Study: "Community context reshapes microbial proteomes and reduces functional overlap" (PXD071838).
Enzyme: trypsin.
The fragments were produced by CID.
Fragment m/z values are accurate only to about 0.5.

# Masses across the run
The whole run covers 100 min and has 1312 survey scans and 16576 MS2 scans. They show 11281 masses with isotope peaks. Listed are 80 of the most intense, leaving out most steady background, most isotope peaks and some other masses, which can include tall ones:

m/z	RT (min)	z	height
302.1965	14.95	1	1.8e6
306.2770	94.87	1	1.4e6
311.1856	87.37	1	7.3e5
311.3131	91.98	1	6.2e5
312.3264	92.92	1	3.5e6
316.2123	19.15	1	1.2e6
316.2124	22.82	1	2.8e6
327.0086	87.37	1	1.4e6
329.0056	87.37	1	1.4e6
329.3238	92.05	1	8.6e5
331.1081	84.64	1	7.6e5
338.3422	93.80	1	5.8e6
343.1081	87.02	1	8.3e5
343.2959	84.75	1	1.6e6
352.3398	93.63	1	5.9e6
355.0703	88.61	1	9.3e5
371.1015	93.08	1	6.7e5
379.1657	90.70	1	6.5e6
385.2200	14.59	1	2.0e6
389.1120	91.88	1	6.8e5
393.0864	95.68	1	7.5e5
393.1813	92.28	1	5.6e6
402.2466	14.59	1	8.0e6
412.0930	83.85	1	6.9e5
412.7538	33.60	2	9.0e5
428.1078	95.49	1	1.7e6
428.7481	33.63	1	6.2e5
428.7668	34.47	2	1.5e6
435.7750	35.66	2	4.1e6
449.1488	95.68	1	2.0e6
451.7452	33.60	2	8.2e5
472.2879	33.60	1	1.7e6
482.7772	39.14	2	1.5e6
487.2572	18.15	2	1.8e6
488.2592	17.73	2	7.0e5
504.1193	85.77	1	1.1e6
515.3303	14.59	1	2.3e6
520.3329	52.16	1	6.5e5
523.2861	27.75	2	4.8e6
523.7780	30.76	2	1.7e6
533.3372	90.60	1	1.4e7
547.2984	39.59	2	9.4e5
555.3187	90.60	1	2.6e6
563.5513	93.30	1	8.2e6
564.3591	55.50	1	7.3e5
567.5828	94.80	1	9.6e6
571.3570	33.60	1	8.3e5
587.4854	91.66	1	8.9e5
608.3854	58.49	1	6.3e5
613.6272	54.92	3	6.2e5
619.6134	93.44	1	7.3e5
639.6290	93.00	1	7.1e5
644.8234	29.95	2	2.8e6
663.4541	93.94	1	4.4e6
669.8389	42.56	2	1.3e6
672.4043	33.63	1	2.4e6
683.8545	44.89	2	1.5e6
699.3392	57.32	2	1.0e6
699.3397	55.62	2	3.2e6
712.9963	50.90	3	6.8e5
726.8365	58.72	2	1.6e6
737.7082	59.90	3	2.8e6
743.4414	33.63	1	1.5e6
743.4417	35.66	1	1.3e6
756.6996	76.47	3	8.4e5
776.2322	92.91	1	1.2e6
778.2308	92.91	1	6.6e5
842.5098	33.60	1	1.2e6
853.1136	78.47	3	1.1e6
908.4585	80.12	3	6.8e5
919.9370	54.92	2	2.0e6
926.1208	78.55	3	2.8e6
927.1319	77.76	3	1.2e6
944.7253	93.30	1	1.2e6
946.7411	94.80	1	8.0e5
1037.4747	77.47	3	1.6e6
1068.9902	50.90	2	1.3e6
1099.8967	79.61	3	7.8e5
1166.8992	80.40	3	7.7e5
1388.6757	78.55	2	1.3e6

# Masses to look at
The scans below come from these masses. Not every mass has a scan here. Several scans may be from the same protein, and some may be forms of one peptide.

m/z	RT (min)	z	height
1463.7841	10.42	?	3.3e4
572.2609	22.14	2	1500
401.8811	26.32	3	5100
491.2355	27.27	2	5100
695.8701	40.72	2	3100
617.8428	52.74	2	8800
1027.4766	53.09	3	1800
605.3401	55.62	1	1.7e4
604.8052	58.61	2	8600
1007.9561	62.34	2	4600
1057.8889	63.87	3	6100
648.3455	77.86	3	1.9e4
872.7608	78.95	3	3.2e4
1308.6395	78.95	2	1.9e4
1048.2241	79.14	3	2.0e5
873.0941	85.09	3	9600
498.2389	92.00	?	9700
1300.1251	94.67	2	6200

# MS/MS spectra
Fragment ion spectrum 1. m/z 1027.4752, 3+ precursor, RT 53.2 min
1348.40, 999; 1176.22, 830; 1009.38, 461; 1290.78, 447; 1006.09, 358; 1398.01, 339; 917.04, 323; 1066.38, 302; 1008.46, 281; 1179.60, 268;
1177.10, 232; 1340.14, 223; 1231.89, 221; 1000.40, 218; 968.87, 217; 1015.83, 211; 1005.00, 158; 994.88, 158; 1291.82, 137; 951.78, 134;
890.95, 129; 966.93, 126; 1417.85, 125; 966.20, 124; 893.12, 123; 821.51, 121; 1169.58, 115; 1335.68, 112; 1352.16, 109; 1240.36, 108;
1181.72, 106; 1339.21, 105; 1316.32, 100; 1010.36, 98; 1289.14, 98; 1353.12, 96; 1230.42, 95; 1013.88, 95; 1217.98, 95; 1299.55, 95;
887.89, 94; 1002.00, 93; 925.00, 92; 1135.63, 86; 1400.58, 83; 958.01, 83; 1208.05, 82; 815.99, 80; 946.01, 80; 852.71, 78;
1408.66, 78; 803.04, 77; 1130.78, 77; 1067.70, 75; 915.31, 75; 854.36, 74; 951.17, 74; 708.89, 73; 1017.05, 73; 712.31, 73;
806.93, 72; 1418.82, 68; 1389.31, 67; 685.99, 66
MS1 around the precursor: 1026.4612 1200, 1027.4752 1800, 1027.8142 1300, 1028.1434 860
Peak annotations: 1066.38 -> y9 | 1179.60 -> y10 +I | 815.99 -> y14 2+ | 917.04 -> y16 2+ +SD | 1176.22 -> y21 2+ | 1240.36 -> y22 2+ +Q | 1290.78 -> y23 2+ +T | 1348.40 -> y24 2+ +D | 1398.01 -> y25 2+ +V | 1335.68 -> b13 | 806.93 -> y14-H2O 2+ | 712.31 -> b7-H2O | 951.78 -> b18 2+ or y8
Match: ASQVDTQGM(+15.99)NVTSDSQHVIDEGNEYLVK (confidence 90%)
Protein: 5-bromo-4-chloroindolyl phosphate hydrolysis protein (SAMN02745229_02828, A0A1M5ZYD5, Butyrivibrio fibrisolvens)

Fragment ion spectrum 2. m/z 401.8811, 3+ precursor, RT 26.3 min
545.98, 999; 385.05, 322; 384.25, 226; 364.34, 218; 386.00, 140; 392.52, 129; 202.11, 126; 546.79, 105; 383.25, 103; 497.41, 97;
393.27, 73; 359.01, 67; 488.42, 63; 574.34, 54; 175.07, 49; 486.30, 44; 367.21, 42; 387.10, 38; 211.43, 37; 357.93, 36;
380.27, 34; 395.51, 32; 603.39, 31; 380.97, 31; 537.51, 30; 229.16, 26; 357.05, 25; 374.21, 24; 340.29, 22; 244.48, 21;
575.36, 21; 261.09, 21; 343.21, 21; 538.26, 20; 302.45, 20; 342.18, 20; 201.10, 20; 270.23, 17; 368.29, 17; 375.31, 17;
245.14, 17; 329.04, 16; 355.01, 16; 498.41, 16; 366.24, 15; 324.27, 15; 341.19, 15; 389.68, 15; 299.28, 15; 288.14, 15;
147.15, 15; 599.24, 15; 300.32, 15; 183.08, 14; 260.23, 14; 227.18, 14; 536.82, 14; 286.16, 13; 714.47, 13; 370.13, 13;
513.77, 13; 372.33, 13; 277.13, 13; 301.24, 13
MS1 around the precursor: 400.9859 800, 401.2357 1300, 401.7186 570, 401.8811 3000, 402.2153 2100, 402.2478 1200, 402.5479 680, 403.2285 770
Peak annotations: 383.25 -> y6 2+ | 497.41 -> y8 2+ +EV | 545.98 -> y9 2+ +P | 364.34 -> y9 3+ | 340.29 -> b3 +IPE | 538.26 -> b5 +VV
Match: IPEVVEDM(+15.99)KK (confidence 98%)
Protein: L-fucose isomerase (SAMN02745229_03250, A0A1M6BYV3, Butyrivibrio fibrisolvens)

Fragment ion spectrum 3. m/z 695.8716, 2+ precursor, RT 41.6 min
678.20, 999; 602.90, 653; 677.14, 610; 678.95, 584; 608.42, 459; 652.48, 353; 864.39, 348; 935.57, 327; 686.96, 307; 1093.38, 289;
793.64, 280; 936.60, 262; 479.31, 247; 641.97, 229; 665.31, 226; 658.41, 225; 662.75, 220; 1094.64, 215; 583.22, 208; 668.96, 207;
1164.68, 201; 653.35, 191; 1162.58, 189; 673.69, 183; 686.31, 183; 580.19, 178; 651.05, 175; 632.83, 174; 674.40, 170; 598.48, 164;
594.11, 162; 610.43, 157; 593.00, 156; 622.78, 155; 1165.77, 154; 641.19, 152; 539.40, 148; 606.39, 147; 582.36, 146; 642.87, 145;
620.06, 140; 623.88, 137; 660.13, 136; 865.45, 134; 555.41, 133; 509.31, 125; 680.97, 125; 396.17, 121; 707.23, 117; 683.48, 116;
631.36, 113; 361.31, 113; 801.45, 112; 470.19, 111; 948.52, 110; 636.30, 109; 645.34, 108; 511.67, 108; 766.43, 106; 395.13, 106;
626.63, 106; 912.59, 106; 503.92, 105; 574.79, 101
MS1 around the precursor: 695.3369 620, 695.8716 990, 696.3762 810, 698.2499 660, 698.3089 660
Peak annotations: 479.31 -> y4 | 608.42 -> y5 +E | 793.64 -> y7 +NA | 864.39 -> y8 +A | 935.57 -> y9 +A | 503.92 -> y10 2+ +A | 1164.68 -> y12 +AS | 598.48 -> b7 | 912.59 -> b10 +NAE | 509.31 -> b6-H2O | 766.43 -> b9-NH3 | 686.96 -> p-H2O 2+ | 865.45 -> y8 isotope | 1165.77 -> y12 isotope
Match: LLASAAANAEFQGK (confidence 99%)
Protein: Large ribosomal subunit protein uL22 (rplV, A0A1M5ZSG4, Butyrivibrio fibrisolvens)

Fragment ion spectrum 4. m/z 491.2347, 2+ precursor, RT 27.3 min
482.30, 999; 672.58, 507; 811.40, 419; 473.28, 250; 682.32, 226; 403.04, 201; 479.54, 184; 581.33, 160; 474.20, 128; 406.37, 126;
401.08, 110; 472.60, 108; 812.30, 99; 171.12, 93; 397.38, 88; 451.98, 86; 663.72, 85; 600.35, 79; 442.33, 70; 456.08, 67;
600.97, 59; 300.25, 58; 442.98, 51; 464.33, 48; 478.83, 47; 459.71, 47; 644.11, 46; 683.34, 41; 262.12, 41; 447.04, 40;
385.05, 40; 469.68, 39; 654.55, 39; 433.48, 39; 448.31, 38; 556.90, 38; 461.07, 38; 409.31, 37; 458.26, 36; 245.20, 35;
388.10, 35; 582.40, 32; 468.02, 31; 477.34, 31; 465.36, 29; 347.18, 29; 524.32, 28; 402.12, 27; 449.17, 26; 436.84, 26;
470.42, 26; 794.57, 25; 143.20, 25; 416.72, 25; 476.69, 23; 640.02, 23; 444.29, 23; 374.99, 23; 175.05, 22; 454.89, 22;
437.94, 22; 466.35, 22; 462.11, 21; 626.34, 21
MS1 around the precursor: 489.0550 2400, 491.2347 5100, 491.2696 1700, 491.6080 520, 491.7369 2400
Peak annotations: 175.05 -> y1 +R | 262.12 -> y2 +S | 409.31 -> y3 +F | 524.32 -> y4 +D | 581.33 -> y5 +G | 682.32 -> y6 +T | 811.40 -> y7 +E | 406.37 -> y7 2+ | 171.12 -> b2 +AV | 300.25 -> b3 +E | 401.08 -> b4 +T | 458.26 -> b5 +G | 245.20 -> y2-NH3 | 397.38 -> y7-H2O 2+ | 143.20 -> a2 | 482.30 -> p-H2O 2+ | 402.12 -> b4 isotope | 582.40 -> y5 isotope | 683.34 -> y6 isotope | 812.30 -> y7 isotope
Match: AVETGDFSR (confidence 99%)
Protein: 5-bromo-4-chloroindolyl phosphate hydrolysis protein (SAMN02745229_02828, A0A1M5ZYD5, Butyrivibrio fibrisolvens)

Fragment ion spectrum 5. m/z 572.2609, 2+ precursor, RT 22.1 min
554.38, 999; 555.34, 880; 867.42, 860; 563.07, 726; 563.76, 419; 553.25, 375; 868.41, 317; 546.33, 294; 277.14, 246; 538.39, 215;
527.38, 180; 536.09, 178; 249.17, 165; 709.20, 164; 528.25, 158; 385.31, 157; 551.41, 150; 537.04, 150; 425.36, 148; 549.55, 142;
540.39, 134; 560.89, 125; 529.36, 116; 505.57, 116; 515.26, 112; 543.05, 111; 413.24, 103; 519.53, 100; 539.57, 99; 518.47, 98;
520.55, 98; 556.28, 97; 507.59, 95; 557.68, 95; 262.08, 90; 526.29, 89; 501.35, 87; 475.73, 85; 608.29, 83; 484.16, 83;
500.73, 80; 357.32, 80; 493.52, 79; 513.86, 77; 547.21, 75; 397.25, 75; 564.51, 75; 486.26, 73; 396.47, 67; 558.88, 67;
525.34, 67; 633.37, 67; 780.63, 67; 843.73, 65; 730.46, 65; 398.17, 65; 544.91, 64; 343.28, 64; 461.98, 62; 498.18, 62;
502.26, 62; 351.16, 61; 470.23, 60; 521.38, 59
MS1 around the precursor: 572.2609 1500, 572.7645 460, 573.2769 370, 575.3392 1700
Peak annotations: 608.29 -> y6 | 709.20 -> y7 +T | 867.42 -> y9 +SA | 277.14 -> b2 +YL | 536.09 -> b5 +SAT | 633.37 -> b6-H2O | 249.17 -> a2 | 563.07 -> p-H2O 2+ | 868.41 -> y9 isotope
Match: YLSATDSDSGK (confidence 98%)
Protein: ECF transporter S component (SAMN02745229_01655, A0A1M5YP23, Butyrivibrio fibrisolvens)

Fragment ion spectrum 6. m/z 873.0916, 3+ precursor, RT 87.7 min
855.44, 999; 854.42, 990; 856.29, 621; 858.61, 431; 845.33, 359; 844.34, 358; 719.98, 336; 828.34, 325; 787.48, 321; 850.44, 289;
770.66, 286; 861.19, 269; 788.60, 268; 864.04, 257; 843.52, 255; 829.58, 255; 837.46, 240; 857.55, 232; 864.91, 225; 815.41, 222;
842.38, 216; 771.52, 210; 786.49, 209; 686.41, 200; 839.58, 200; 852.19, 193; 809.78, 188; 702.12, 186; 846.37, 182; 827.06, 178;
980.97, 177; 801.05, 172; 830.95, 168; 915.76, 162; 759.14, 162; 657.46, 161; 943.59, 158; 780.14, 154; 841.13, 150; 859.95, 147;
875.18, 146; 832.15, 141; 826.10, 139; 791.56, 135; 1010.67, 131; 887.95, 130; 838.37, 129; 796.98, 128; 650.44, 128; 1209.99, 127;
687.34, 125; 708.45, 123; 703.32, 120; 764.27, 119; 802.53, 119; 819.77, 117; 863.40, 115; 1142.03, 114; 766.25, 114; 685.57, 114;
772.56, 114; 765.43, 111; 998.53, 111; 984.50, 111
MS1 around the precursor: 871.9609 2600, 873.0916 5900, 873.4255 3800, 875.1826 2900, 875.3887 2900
Peak annotations: no ion series assigned
Match: no peptide assigned

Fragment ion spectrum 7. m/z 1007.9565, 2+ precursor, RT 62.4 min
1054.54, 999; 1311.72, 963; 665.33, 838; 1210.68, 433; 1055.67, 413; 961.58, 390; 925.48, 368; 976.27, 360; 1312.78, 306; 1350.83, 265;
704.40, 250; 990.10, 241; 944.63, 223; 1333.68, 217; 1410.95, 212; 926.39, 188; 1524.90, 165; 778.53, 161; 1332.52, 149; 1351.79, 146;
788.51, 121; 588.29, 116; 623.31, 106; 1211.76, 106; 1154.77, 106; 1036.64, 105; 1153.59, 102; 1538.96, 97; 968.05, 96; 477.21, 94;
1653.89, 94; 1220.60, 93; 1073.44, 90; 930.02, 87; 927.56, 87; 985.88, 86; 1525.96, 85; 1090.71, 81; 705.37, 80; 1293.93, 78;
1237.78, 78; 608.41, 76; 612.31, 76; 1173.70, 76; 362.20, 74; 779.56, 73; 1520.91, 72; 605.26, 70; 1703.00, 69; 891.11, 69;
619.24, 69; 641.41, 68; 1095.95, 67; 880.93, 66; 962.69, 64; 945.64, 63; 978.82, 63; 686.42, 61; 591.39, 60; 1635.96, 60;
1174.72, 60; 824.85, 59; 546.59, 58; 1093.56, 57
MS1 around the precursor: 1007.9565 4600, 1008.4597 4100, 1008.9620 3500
Peak annotations: 477.21 -> y4 | 608.41 -> y5 +M | 665.33 -> y6 +G | 778.53 -> y7 +I | 925.48 -> y8 +F | 1054.54 -> y9 +E | 1153.59 -> y10 +V | 1210.68 -> y11 +G | 1311.72 -> y12 +T | 1410.95 -> y13 +V | 1524.90 -> y14 +N | 1653.89 -> y15 +E | 362.20 -> b3 +M(+15.99)VD | 605.26 -> b5 +EN | 704.40 -> b6 +V | 961.58 -> b9 +TGV | 1090.71 -> b10 +E | 1237.78 -> b11 +F | 1350.83 -> b12 +I | 1538.96 -> b14 +GM | 591.39 -> y5-NH3 | 1036.64 -> y9-H2O | 588.29 -> b5-NH3 | 686.42 -> b6-H2O | 788.51 -> b7-NH3 | 944.63 -> b9-NH3 | 1073.44 -> b10-NH3 | 1220.60 -> b11-NH3 | 1333.68 -> b12-NH3 | 1520.91 -> b14-H2O | 705.37 -> b6 isotope | 779.56 -> y7 isotope | 926.39 -> y8 isotope | 945.64 -> b9-NH3 isotope | 962.69 -> b9 isotope | 1055.67 -> y9 isotope | 1211.76 -> y11 isotope | 1312.78 -> y12 isotope | 1351.79 -> b12 isotope | 1525.96 -> y14 isotope
Match: M(+15.99)VDENVTGVEFIGMNTDK (confidence 99%)
Protein: Cell division protein FtsZ (ftsZ, A0A1M5TTR4, Butyrivibrio fibrisolvens)

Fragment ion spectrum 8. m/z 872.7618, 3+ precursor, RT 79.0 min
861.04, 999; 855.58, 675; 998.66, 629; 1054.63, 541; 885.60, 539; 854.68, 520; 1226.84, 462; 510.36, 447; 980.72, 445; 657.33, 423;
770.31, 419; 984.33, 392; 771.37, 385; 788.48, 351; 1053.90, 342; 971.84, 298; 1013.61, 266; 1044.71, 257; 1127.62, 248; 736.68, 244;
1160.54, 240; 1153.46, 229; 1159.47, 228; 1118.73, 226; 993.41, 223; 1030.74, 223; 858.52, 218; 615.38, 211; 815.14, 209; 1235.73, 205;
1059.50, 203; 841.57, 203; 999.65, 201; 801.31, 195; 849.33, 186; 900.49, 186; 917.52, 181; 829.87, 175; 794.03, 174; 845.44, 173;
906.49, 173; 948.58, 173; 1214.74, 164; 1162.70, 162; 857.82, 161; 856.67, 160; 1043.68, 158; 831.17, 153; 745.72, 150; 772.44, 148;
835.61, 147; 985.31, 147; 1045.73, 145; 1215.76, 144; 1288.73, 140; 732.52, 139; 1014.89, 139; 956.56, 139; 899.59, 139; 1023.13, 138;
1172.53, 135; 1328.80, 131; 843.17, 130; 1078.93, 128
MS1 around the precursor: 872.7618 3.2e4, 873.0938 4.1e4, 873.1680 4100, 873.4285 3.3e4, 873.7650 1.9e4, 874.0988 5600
Peak annotations: 510.36 -> y4 | 657.33 -> y5 +F | 770.31 -> y6 +L | 885.60 -> y7 +D | 998.66 -> y8 +L | 1127.62 -> y9 +E | 1214.74 -> y10 +S | 1328.80 -> y11 +N | 794.03 -> y13 2+ +EE | 993.41 -> y17 2+ | 788.48 -> b7 | 917.52 -> b8 +E | 1030.74 -> b9 +I | 1159.47 -> b10 +E | 1288.73 -> b11 +E | 745.72 -> b13 2+ +NS | 980.72 -> b17 2+ | 1053.90 -> b18 2+ +F | 1118.73 -> b19 2+ +E | 615.38 -> b5-NH3 | 899.59 -> b8-H2O | 900.49 -> b8-NH3 | 1013.61 -> b9-NH3 | 1226.84 -> b21-H2O 2+ | 1235.73 -> b21 2+ or y21-H2O 2+ | 999.65 -> y8 isotope | 1215.76 -> y10 isotope
Match: QLYNLGVEIEENSELDLFESFK (confidence 99%)
Protein: L-fucose isomerase (SAMN02745229_03250, A0A1M6BYV3, Butyrivibrio fibrisolvens)

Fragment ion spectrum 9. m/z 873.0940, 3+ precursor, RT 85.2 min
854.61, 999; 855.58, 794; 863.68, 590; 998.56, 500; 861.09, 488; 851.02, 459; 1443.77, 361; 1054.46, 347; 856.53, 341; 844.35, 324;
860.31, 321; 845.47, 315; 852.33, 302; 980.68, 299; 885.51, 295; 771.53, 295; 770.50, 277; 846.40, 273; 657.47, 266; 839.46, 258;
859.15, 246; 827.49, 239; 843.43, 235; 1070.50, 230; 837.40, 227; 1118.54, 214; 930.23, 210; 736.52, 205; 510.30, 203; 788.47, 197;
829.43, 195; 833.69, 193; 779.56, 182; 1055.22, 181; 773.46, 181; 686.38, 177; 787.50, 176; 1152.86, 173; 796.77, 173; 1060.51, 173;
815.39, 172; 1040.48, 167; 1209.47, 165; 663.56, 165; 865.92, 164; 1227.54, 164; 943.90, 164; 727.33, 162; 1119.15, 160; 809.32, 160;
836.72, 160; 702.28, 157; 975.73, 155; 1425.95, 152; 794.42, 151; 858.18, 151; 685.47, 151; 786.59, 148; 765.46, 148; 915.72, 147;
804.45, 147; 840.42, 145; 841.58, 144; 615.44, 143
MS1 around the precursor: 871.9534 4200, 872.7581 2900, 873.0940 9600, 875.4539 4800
Compared with scan 8, the neutral mass is about 1.00 Da heavier. Recurring here: that scan's b7, b19 2+, y4, y5, y6, y7, y8 and y13 2+.
Peak annotations: 510.30 -> y4 | 657.47 -> y5 +F | 770.50 -> y6 +L | 885.51 -> y7 +D | 998.56 -> y8 +L | 794.42 -> y13 2+ | 851.02 -> y14 2+ +I | 788.47 -> b7 | 702.28 -> b12 2+ | 1054.46 -> b18 2+ | 1119.15 -> b19 2+ +E | 615.44 -> b5-NH3 | 771.53 -> b7-NH3 | 858.18 -> b15-H2O 2+ | 915.72 -> y15 2+ or b16-H2O 2+
Match: QLYNLGVEIEEN(+0.98)SELDLFESFK (confidence 75%); QLYNLGVEIEENSELDLFESFK with an M+1 precursor (confidence 10%)
Deamidation and a 13C precursor both add about 1 Da.
Protein: L-fucose isomerase (SAMN02745229_03250, A0A1M6BYV3, Butyrivibrio fibrisolvens)

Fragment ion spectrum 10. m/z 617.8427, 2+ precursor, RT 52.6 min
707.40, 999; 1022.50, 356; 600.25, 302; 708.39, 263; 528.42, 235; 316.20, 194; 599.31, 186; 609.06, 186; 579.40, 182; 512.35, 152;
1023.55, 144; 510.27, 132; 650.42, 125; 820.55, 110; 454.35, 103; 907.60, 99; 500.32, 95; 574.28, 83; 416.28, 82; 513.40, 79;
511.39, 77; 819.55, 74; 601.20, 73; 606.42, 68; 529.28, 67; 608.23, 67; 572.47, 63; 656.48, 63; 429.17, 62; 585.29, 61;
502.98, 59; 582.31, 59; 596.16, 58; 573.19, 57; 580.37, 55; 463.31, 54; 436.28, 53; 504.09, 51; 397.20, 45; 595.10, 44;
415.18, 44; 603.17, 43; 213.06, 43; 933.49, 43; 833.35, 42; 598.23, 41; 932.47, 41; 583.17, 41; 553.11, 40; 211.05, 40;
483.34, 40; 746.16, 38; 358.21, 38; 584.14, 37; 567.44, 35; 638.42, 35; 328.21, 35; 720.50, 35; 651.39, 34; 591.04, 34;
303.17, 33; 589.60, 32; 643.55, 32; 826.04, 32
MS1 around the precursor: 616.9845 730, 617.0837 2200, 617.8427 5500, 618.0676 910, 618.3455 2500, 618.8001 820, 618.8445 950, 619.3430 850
Peak annotations: 303.17 -> y2 +QR | 416.28 -> y3 +I | 579.40 -> y4 +Y | 650.42 -> y5 +A | 707.40 -> y6 +G | 820.55 -> y7 +L | 907.60 -> y8 +S | 454.35 -> y8 2+ | 1022.50 -> y9 +D | 328.21 -> b3 +IVD | 528.42 -> b5 +SL | 656.48 -> b7 +GA | 819.55 -> b8 +Y | 397.20 -> b4-H2O | 510.27 -> b5-H2O | 567.44 -> b6-H2O | 638.42 -> b7-H2O | 609.06 -> p-H2O 2+ | 529.28 -> b5 isotope | 580.37 -> y4 isotope | 651.39 -> y5 isotope | 708.39 -> y6 isotope | 1023.55 -> y9 isotope
Match: IVDSLGAYIQR (confidence 99%)
Protein: Multiple sugar transport system permease protein (SAMN02745229_03865, A0A1M6F7X7, Butyrivibrio fibrisolvens)

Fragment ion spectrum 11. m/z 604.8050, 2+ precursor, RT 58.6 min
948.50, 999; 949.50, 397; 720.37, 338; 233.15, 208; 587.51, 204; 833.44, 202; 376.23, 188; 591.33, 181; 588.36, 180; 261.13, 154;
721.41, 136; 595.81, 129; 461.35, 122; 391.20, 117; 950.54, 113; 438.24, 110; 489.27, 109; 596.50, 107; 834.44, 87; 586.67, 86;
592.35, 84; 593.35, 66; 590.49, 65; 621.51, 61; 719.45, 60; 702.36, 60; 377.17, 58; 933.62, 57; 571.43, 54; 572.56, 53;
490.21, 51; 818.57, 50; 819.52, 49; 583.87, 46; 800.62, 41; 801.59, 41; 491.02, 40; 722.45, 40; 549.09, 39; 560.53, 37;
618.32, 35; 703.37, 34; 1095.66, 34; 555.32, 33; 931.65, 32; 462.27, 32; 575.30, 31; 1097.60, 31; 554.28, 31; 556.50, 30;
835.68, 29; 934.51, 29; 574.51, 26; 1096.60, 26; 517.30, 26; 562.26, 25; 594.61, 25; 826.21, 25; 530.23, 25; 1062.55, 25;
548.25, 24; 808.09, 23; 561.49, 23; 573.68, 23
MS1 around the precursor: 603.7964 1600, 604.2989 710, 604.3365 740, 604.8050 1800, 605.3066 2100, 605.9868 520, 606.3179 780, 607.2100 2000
Peak annotations: 391.20 -> y3 +DEK | 591.33 -> y5 +TV | 720.37 -> y6 +E | 833.44 -> y7 +I | 948.50 -> y8 +D | 1095.66 -> y9 +F | 548.25 -> y9 2+ | 261.13 -> b2 +LF | 376.23 -> b3 +D | 489.27 -> b4 +I | 618.32 -> b5 +E | 719.45 -> b6 +T | 818.57 -> b7 +V | 933.62 -> b8 +D | 1062.55 -> b9 +E | 233.15 -> a2 | 461.35 -> a4 | 595.81 -> p-H2O 2+ | 377.17 -> b3 isotope | 592.35 -> y5 isotope | 721.41 -> y6 isotope | 834.44 -> y7 isotope | 934.51 -> b8 isotope | 949.50 -> y8 isotope | 1096.60 -> y9 isotope
Match: LFDIETVDEK (confidence 99%)
Protein: Alpha-1,4 glucan phosphorylase (SAMN02745229_03472, A0A1M6D8T3, Butyrivibrio fibrisolvens)

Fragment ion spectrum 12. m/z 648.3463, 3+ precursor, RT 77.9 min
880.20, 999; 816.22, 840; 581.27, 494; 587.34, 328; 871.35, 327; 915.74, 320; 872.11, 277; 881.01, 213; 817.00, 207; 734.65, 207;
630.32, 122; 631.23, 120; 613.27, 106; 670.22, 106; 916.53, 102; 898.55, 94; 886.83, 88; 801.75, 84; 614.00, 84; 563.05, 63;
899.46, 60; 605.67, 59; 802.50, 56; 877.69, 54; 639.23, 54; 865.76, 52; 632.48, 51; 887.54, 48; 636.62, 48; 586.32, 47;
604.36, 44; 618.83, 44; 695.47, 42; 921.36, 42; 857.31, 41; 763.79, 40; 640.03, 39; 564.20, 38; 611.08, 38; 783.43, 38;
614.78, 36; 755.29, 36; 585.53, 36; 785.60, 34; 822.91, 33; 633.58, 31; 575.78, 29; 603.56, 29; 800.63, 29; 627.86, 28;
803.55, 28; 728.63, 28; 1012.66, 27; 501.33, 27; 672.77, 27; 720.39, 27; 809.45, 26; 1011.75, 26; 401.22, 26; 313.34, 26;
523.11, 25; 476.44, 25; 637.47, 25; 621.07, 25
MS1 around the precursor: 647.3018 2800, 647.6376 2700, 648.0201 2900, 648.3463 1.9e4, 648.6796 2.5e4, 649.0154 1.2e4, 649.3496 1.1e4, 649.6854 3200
Peak annotations: 783.43 -> y6 | 898.55 -> y7 +D | 613.27 -> y10 2+ +TLL | 670.22 -> y11 2+ +L | 734.65 -> y12 2+ +E | 816.22 -> y13 2+ +Y | 880.20 -> y14 2+ +Q | 915.74 -> y15 2+ +A | 581.27 -> b10 2+ | 587.34 -> y14 3+ or b5-H2O | 899.46 -> y7 isotope
Match: LAQYELTLLDWIEAHK (confidence 95%)
Protein: L-fucose isomerase (SAMN02745229_03250, A0A1M6BYV3, Butyrivibrio fibrisolvens)

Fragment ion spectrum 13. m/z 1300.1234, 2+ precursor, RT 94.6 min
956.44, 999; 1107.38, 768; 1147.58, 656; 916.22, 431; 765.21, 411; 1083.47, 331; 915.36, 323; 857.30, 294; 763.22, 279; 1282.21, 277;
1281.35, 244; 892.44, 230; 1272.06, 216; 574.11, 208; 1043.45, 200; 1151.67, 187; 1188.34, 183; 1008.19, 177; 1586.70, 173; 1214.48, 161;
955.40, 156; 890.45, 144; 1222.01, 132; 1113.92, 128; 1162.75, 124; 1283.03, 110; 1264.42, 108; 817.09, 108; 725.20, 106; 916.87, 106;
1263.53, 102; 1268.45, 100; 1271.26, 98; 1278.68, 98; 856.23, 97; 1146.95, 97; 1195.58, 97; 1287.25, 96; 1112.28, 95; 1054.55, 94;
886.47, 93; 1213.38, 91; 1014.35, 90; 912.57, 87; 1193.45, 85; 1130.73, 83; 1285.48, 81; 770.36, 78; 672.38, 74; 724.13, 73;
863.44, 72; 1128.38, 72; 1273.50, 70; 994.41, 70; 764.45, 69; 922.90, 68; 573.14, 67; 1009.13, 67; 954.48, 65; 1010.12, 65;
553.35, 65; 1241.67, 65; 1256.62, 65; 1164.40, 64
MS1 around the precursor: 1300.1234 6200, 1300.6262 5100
Peak annotations: 770.36 -> y6 | 1214.48 -> y10 | 1586.70 -> y13 +EEN | 915.36 -> y15 2+ +EI | 1188.34 -> y20 2+ | 672.38 -> b6
Match: (-17.03)-QLYNLGVEIEENSELDLFESFK (confidence 90%)
Protein: L-fucose isomerase (SAMN02745229_03250, A0A1M6BYV3, Butyrivibrio fibrisolvens)

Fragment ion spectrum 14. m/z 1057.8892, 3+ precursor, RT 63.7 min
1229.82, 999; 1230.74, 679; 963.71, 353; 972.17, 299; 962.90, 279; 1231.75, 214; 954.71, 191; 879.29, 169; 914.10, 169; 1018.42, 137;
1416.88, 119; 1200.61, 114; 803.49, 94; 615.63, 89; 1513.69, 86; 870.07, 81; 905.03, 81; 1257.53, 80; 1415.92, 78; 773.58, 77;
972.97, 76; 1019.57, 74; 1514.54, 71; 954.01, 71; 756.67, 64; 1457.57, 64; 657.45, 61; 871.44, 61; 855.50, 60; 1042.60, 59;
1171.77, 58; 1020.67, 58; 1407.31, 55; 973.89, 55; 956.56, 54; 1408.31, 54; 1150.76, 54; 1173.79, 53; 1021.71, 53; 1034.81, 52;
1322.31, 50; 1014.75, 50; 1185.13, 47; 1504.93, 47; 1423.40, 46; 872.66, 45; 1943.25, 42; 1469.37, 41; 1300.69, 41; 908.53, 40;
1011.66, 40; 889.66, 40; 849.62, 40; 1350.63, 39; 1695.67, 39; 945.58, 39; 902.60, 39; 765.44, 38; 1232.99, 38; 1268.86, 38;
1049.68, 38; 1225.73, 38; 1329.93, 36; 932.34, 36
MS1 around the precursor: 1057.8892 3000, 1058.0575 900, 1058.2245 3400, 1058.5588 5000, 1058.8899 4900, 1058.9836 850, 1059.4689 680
Peak annotations: 773.58 -> y7 | 1229.82 -> y11 | 615.63 -> y11 2+ | 1415.92 -> y13 +SV | 803.49 -> b9 | 1171.77 -> b13 | 1300.69 -> b14 +E | 765.44 -> b17 2+ +TGA | 879.29 -> b19 2+ +QV | 1943.25 -> b21 +SV | 972.17 -> b21 2+ | 1150.76 -> b24 2+ +PLF | 1200.61 -> b25 2+ +V | 1257.53 -> b26 2+ +N | 1407.31 -> b29 2+ +QGD | 1513.69 -> b31 2+ +VI | 855.50 -> y8-NH3 | 657.45 -> b8-H2O | 954.71 -> b11-NH3 | 870.07 -> b19-H2O 2+ | 962.90 -> b21-H2O 2+ | 1230.74 -> y11 isotope
Match: GDTATGATKPATVETGAQVSVPLFVNQGDVIK (confidence 90%)
Protein: Elongation factor P (efp, A0A1M5TSD0, Butyrivibrio fibrisolvens)

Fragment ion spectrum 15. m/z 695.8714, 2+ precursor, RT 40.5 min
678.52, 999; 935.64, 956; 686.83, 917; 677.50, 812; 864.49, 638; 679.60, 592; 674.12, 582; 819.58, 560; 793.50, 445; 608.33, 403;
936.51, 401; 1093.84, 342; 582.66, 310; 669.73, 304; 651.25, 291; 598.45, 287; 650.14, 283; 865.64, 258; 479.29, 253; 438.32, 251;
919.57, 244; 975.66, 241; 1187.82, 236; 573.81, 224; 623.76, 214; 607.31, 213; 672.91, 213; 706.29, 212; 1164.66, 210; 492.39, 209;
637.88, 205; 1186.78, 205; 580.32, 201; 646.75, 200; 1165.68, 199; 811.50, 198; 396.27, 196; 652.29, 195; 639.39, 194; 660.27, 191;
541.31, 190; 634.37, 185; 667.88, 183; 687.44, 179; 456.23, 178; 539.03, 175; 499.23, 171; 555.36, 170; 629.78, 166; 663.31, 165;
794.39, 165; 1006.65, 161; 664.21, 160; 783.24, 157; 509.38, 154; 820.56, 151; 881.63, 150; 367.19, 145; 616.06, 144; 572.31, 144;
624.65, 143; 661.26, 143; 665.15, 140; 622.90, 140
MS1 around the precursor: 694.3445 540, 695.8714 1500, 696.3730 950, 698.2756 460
Same precursor as scan 3. Shared peaks include scan 3's b7, y4, y5, y7, y8, y9 and y12.
Peak annotations: 479.29 -> y4 | 608.33 -> y5 +E | 793.50 -> y7 +NA | 864.49 -> y8 +A | 935.64 -> y9 +A | 1006.65 -> y10 +A | 1093.84 -> y11 +S | 1164.66 -> y12 +A | 639.39 -> y13 2+ +L | 456.23 -> b5 | 598.45 -> b7 +AA | 1187.82 -> b12 | 367.19 -> b4-H2O | 438.32 -> b5-H2O | 509.38 -> b6-H2O | 686.83 -> p-H2O 2+ | 794.39 -> y7 isotope | 865.64 -> y8 isotope | 936.51 -> y9 isotope
Match: LLASAAANAEFQGK (confidence 99%)
Protein: Large ribosomal subunit protein uL22 (rplV, A0A1M5ZSG4, Butyrivibrio fibrisolvens)

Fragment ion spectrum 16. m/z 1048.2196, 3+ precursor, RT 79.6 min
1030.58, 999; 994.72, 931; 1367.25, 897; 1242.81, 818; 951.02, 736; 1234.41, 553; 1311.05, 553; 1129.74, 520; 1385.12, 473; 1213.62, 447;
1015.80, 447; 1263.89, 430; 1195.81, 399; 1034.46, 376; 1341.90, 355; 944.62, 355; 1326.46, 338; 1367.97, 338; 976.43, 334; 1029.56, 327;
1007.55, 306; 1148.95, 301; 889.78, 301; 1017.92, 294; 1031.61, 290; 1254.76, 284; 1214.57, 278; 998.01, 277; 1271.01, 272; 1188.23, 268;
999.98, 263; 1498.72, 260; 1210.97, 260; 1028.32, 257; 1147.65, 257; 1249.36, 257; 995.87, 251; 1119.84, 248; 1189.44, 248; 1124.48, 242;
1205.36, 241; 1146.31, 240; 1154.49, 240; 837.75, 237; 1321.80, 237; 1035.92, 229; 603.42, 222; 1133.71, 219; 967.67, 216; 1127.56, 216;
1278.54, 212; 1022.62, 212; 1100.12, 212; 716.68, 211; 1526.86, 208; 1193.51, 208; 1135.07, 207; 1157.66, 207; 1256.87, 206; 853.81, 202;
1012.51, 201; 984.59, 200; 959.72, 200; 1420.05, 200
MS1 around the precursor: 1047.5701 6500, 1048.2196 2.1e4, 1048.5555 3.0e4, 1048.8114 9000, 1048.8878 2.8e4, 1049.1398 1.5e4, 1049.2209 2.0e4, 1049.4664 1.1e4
Peak annotations: 603.42 -> y5 | 716.68 -> y6 +L | 944.62 -> y8 +DI | 1015.80 -> y9 +A | 1129.74 -> y10 +N | 1242.81 -> y11 +L | 1341.90 -> y12 +V | 994.72 -> b9 | 837.75 -> b15 2+ | 951.02 -> b17 2+ +QV | 1007.55 -> b18 2+ +L | 1100.12 -> b20 2+ +NA | 1157.66 -> b21 2+ +D | 1271.01 -> b23 2+ +IL | 1385.12 -> b25 2+ +EV | 1022.62 -> y18-H2O 2+ | 1205.36 -> b22-H2O 2+ | 1326.46 -> b24-H2O 2+ | 995.87 -> b9 isotope
Match: LLPVLEDTLSEYDNAQVLNADILEVDIK (confidence 90%)
Protein: Ribosomal RNA small subunit methyltransferase A (rsmA, A0A1M5ZP17, Butyrivibrio fibrisolvens)

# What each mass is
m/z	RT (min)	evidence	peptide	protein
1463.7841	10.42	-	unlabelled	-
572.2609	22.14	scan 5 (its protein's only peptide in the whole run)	YLSATDSDSGK	ECF transporter S component (A0A1M5YP23) (rests on one peptide)
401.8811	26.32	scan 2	IPEVVEDM(+15.99)KK	L-fucose isomerase (A0A1M6BYV3)
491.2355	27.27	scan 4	AVETGDFSR	5-bromo-4-chloroindolyl phosphate hydrolysis protein (A0A1M5ZYD5)
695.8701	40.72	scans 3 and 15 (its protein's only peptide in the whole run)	LLASAAANAEFQGK	rplV (rests on one peptide)
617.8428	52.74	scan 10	IVDSLGAYIQR	Multiple sugar transport system permease protein (A0A1M6F7X7)
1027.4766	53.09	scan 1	ASQVDTQGM(+15.99)NVTSDSQHVIDEGNEYLVK	5-bromo-4-chloroindolyl phosphate hydrolysis protein (A0A1M5ZYD5)
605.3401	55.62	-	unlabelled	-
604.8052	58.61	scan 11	LFDIETVDEK	Alpha-1,4 glucan phosphorylase (A0A1M6D8T3)
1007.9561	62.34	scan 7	M(+15.99)VDENVTGVEFIGMNTDK	ftsZ
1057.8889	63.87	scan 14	GDTATGATKPATVETGAQVSVPLFVNQGDVIK	efp
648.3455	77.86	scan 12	LAQYELTLLDWIEAHK	L-fucose isomerase (A0A1M6BYV3)
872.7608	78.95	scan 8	QLYNLGVEIEENSELDLFESFK	L-fucose isomerase (A0A1M6BYV3)
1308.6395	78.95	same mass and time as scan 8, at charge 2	QLYNLGVEIEENSELDLFESFK	L-fucose isomerase (A0A1M6BYV3)
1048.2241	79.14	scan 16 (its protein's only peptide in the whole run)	LLPVLEDTLSEYDNAQVLNADILEVDIK	rsmA (rests on one peptide)
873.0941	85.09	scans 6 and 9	QLYNLGVEIEEN(+0.98)SELDLFESFK (uncertain)	L-fucose isomerase (A0A1M6BYV3)
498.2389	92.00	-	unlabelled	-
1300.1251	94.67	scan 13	(-17.03)-QLYNLGVEIEENSELDLFESFK	L-fucose isomerase (A0A1M6BYV3)

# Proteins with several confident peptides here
- Scans 1 and 4: 2 peptides of 5-bromo-4-chloroindolyl phosphate hydrolysis protein (SAMN02745229_02828, A0A1M5ZYD5, Butyrivibrio fibrisolvens). These scans cover residues 21-29 and 240-267 of its 410 residues.
- Scans 2, 8, 9, 12 and 13: 3 peptides of L-fucose isomerase (SAMN02745229_03250, A0A1M6BYV3, Butyrivibrio fibrisolvens). These scans cover residues 189-210, 218-227 and 242-257 of its 494 residues.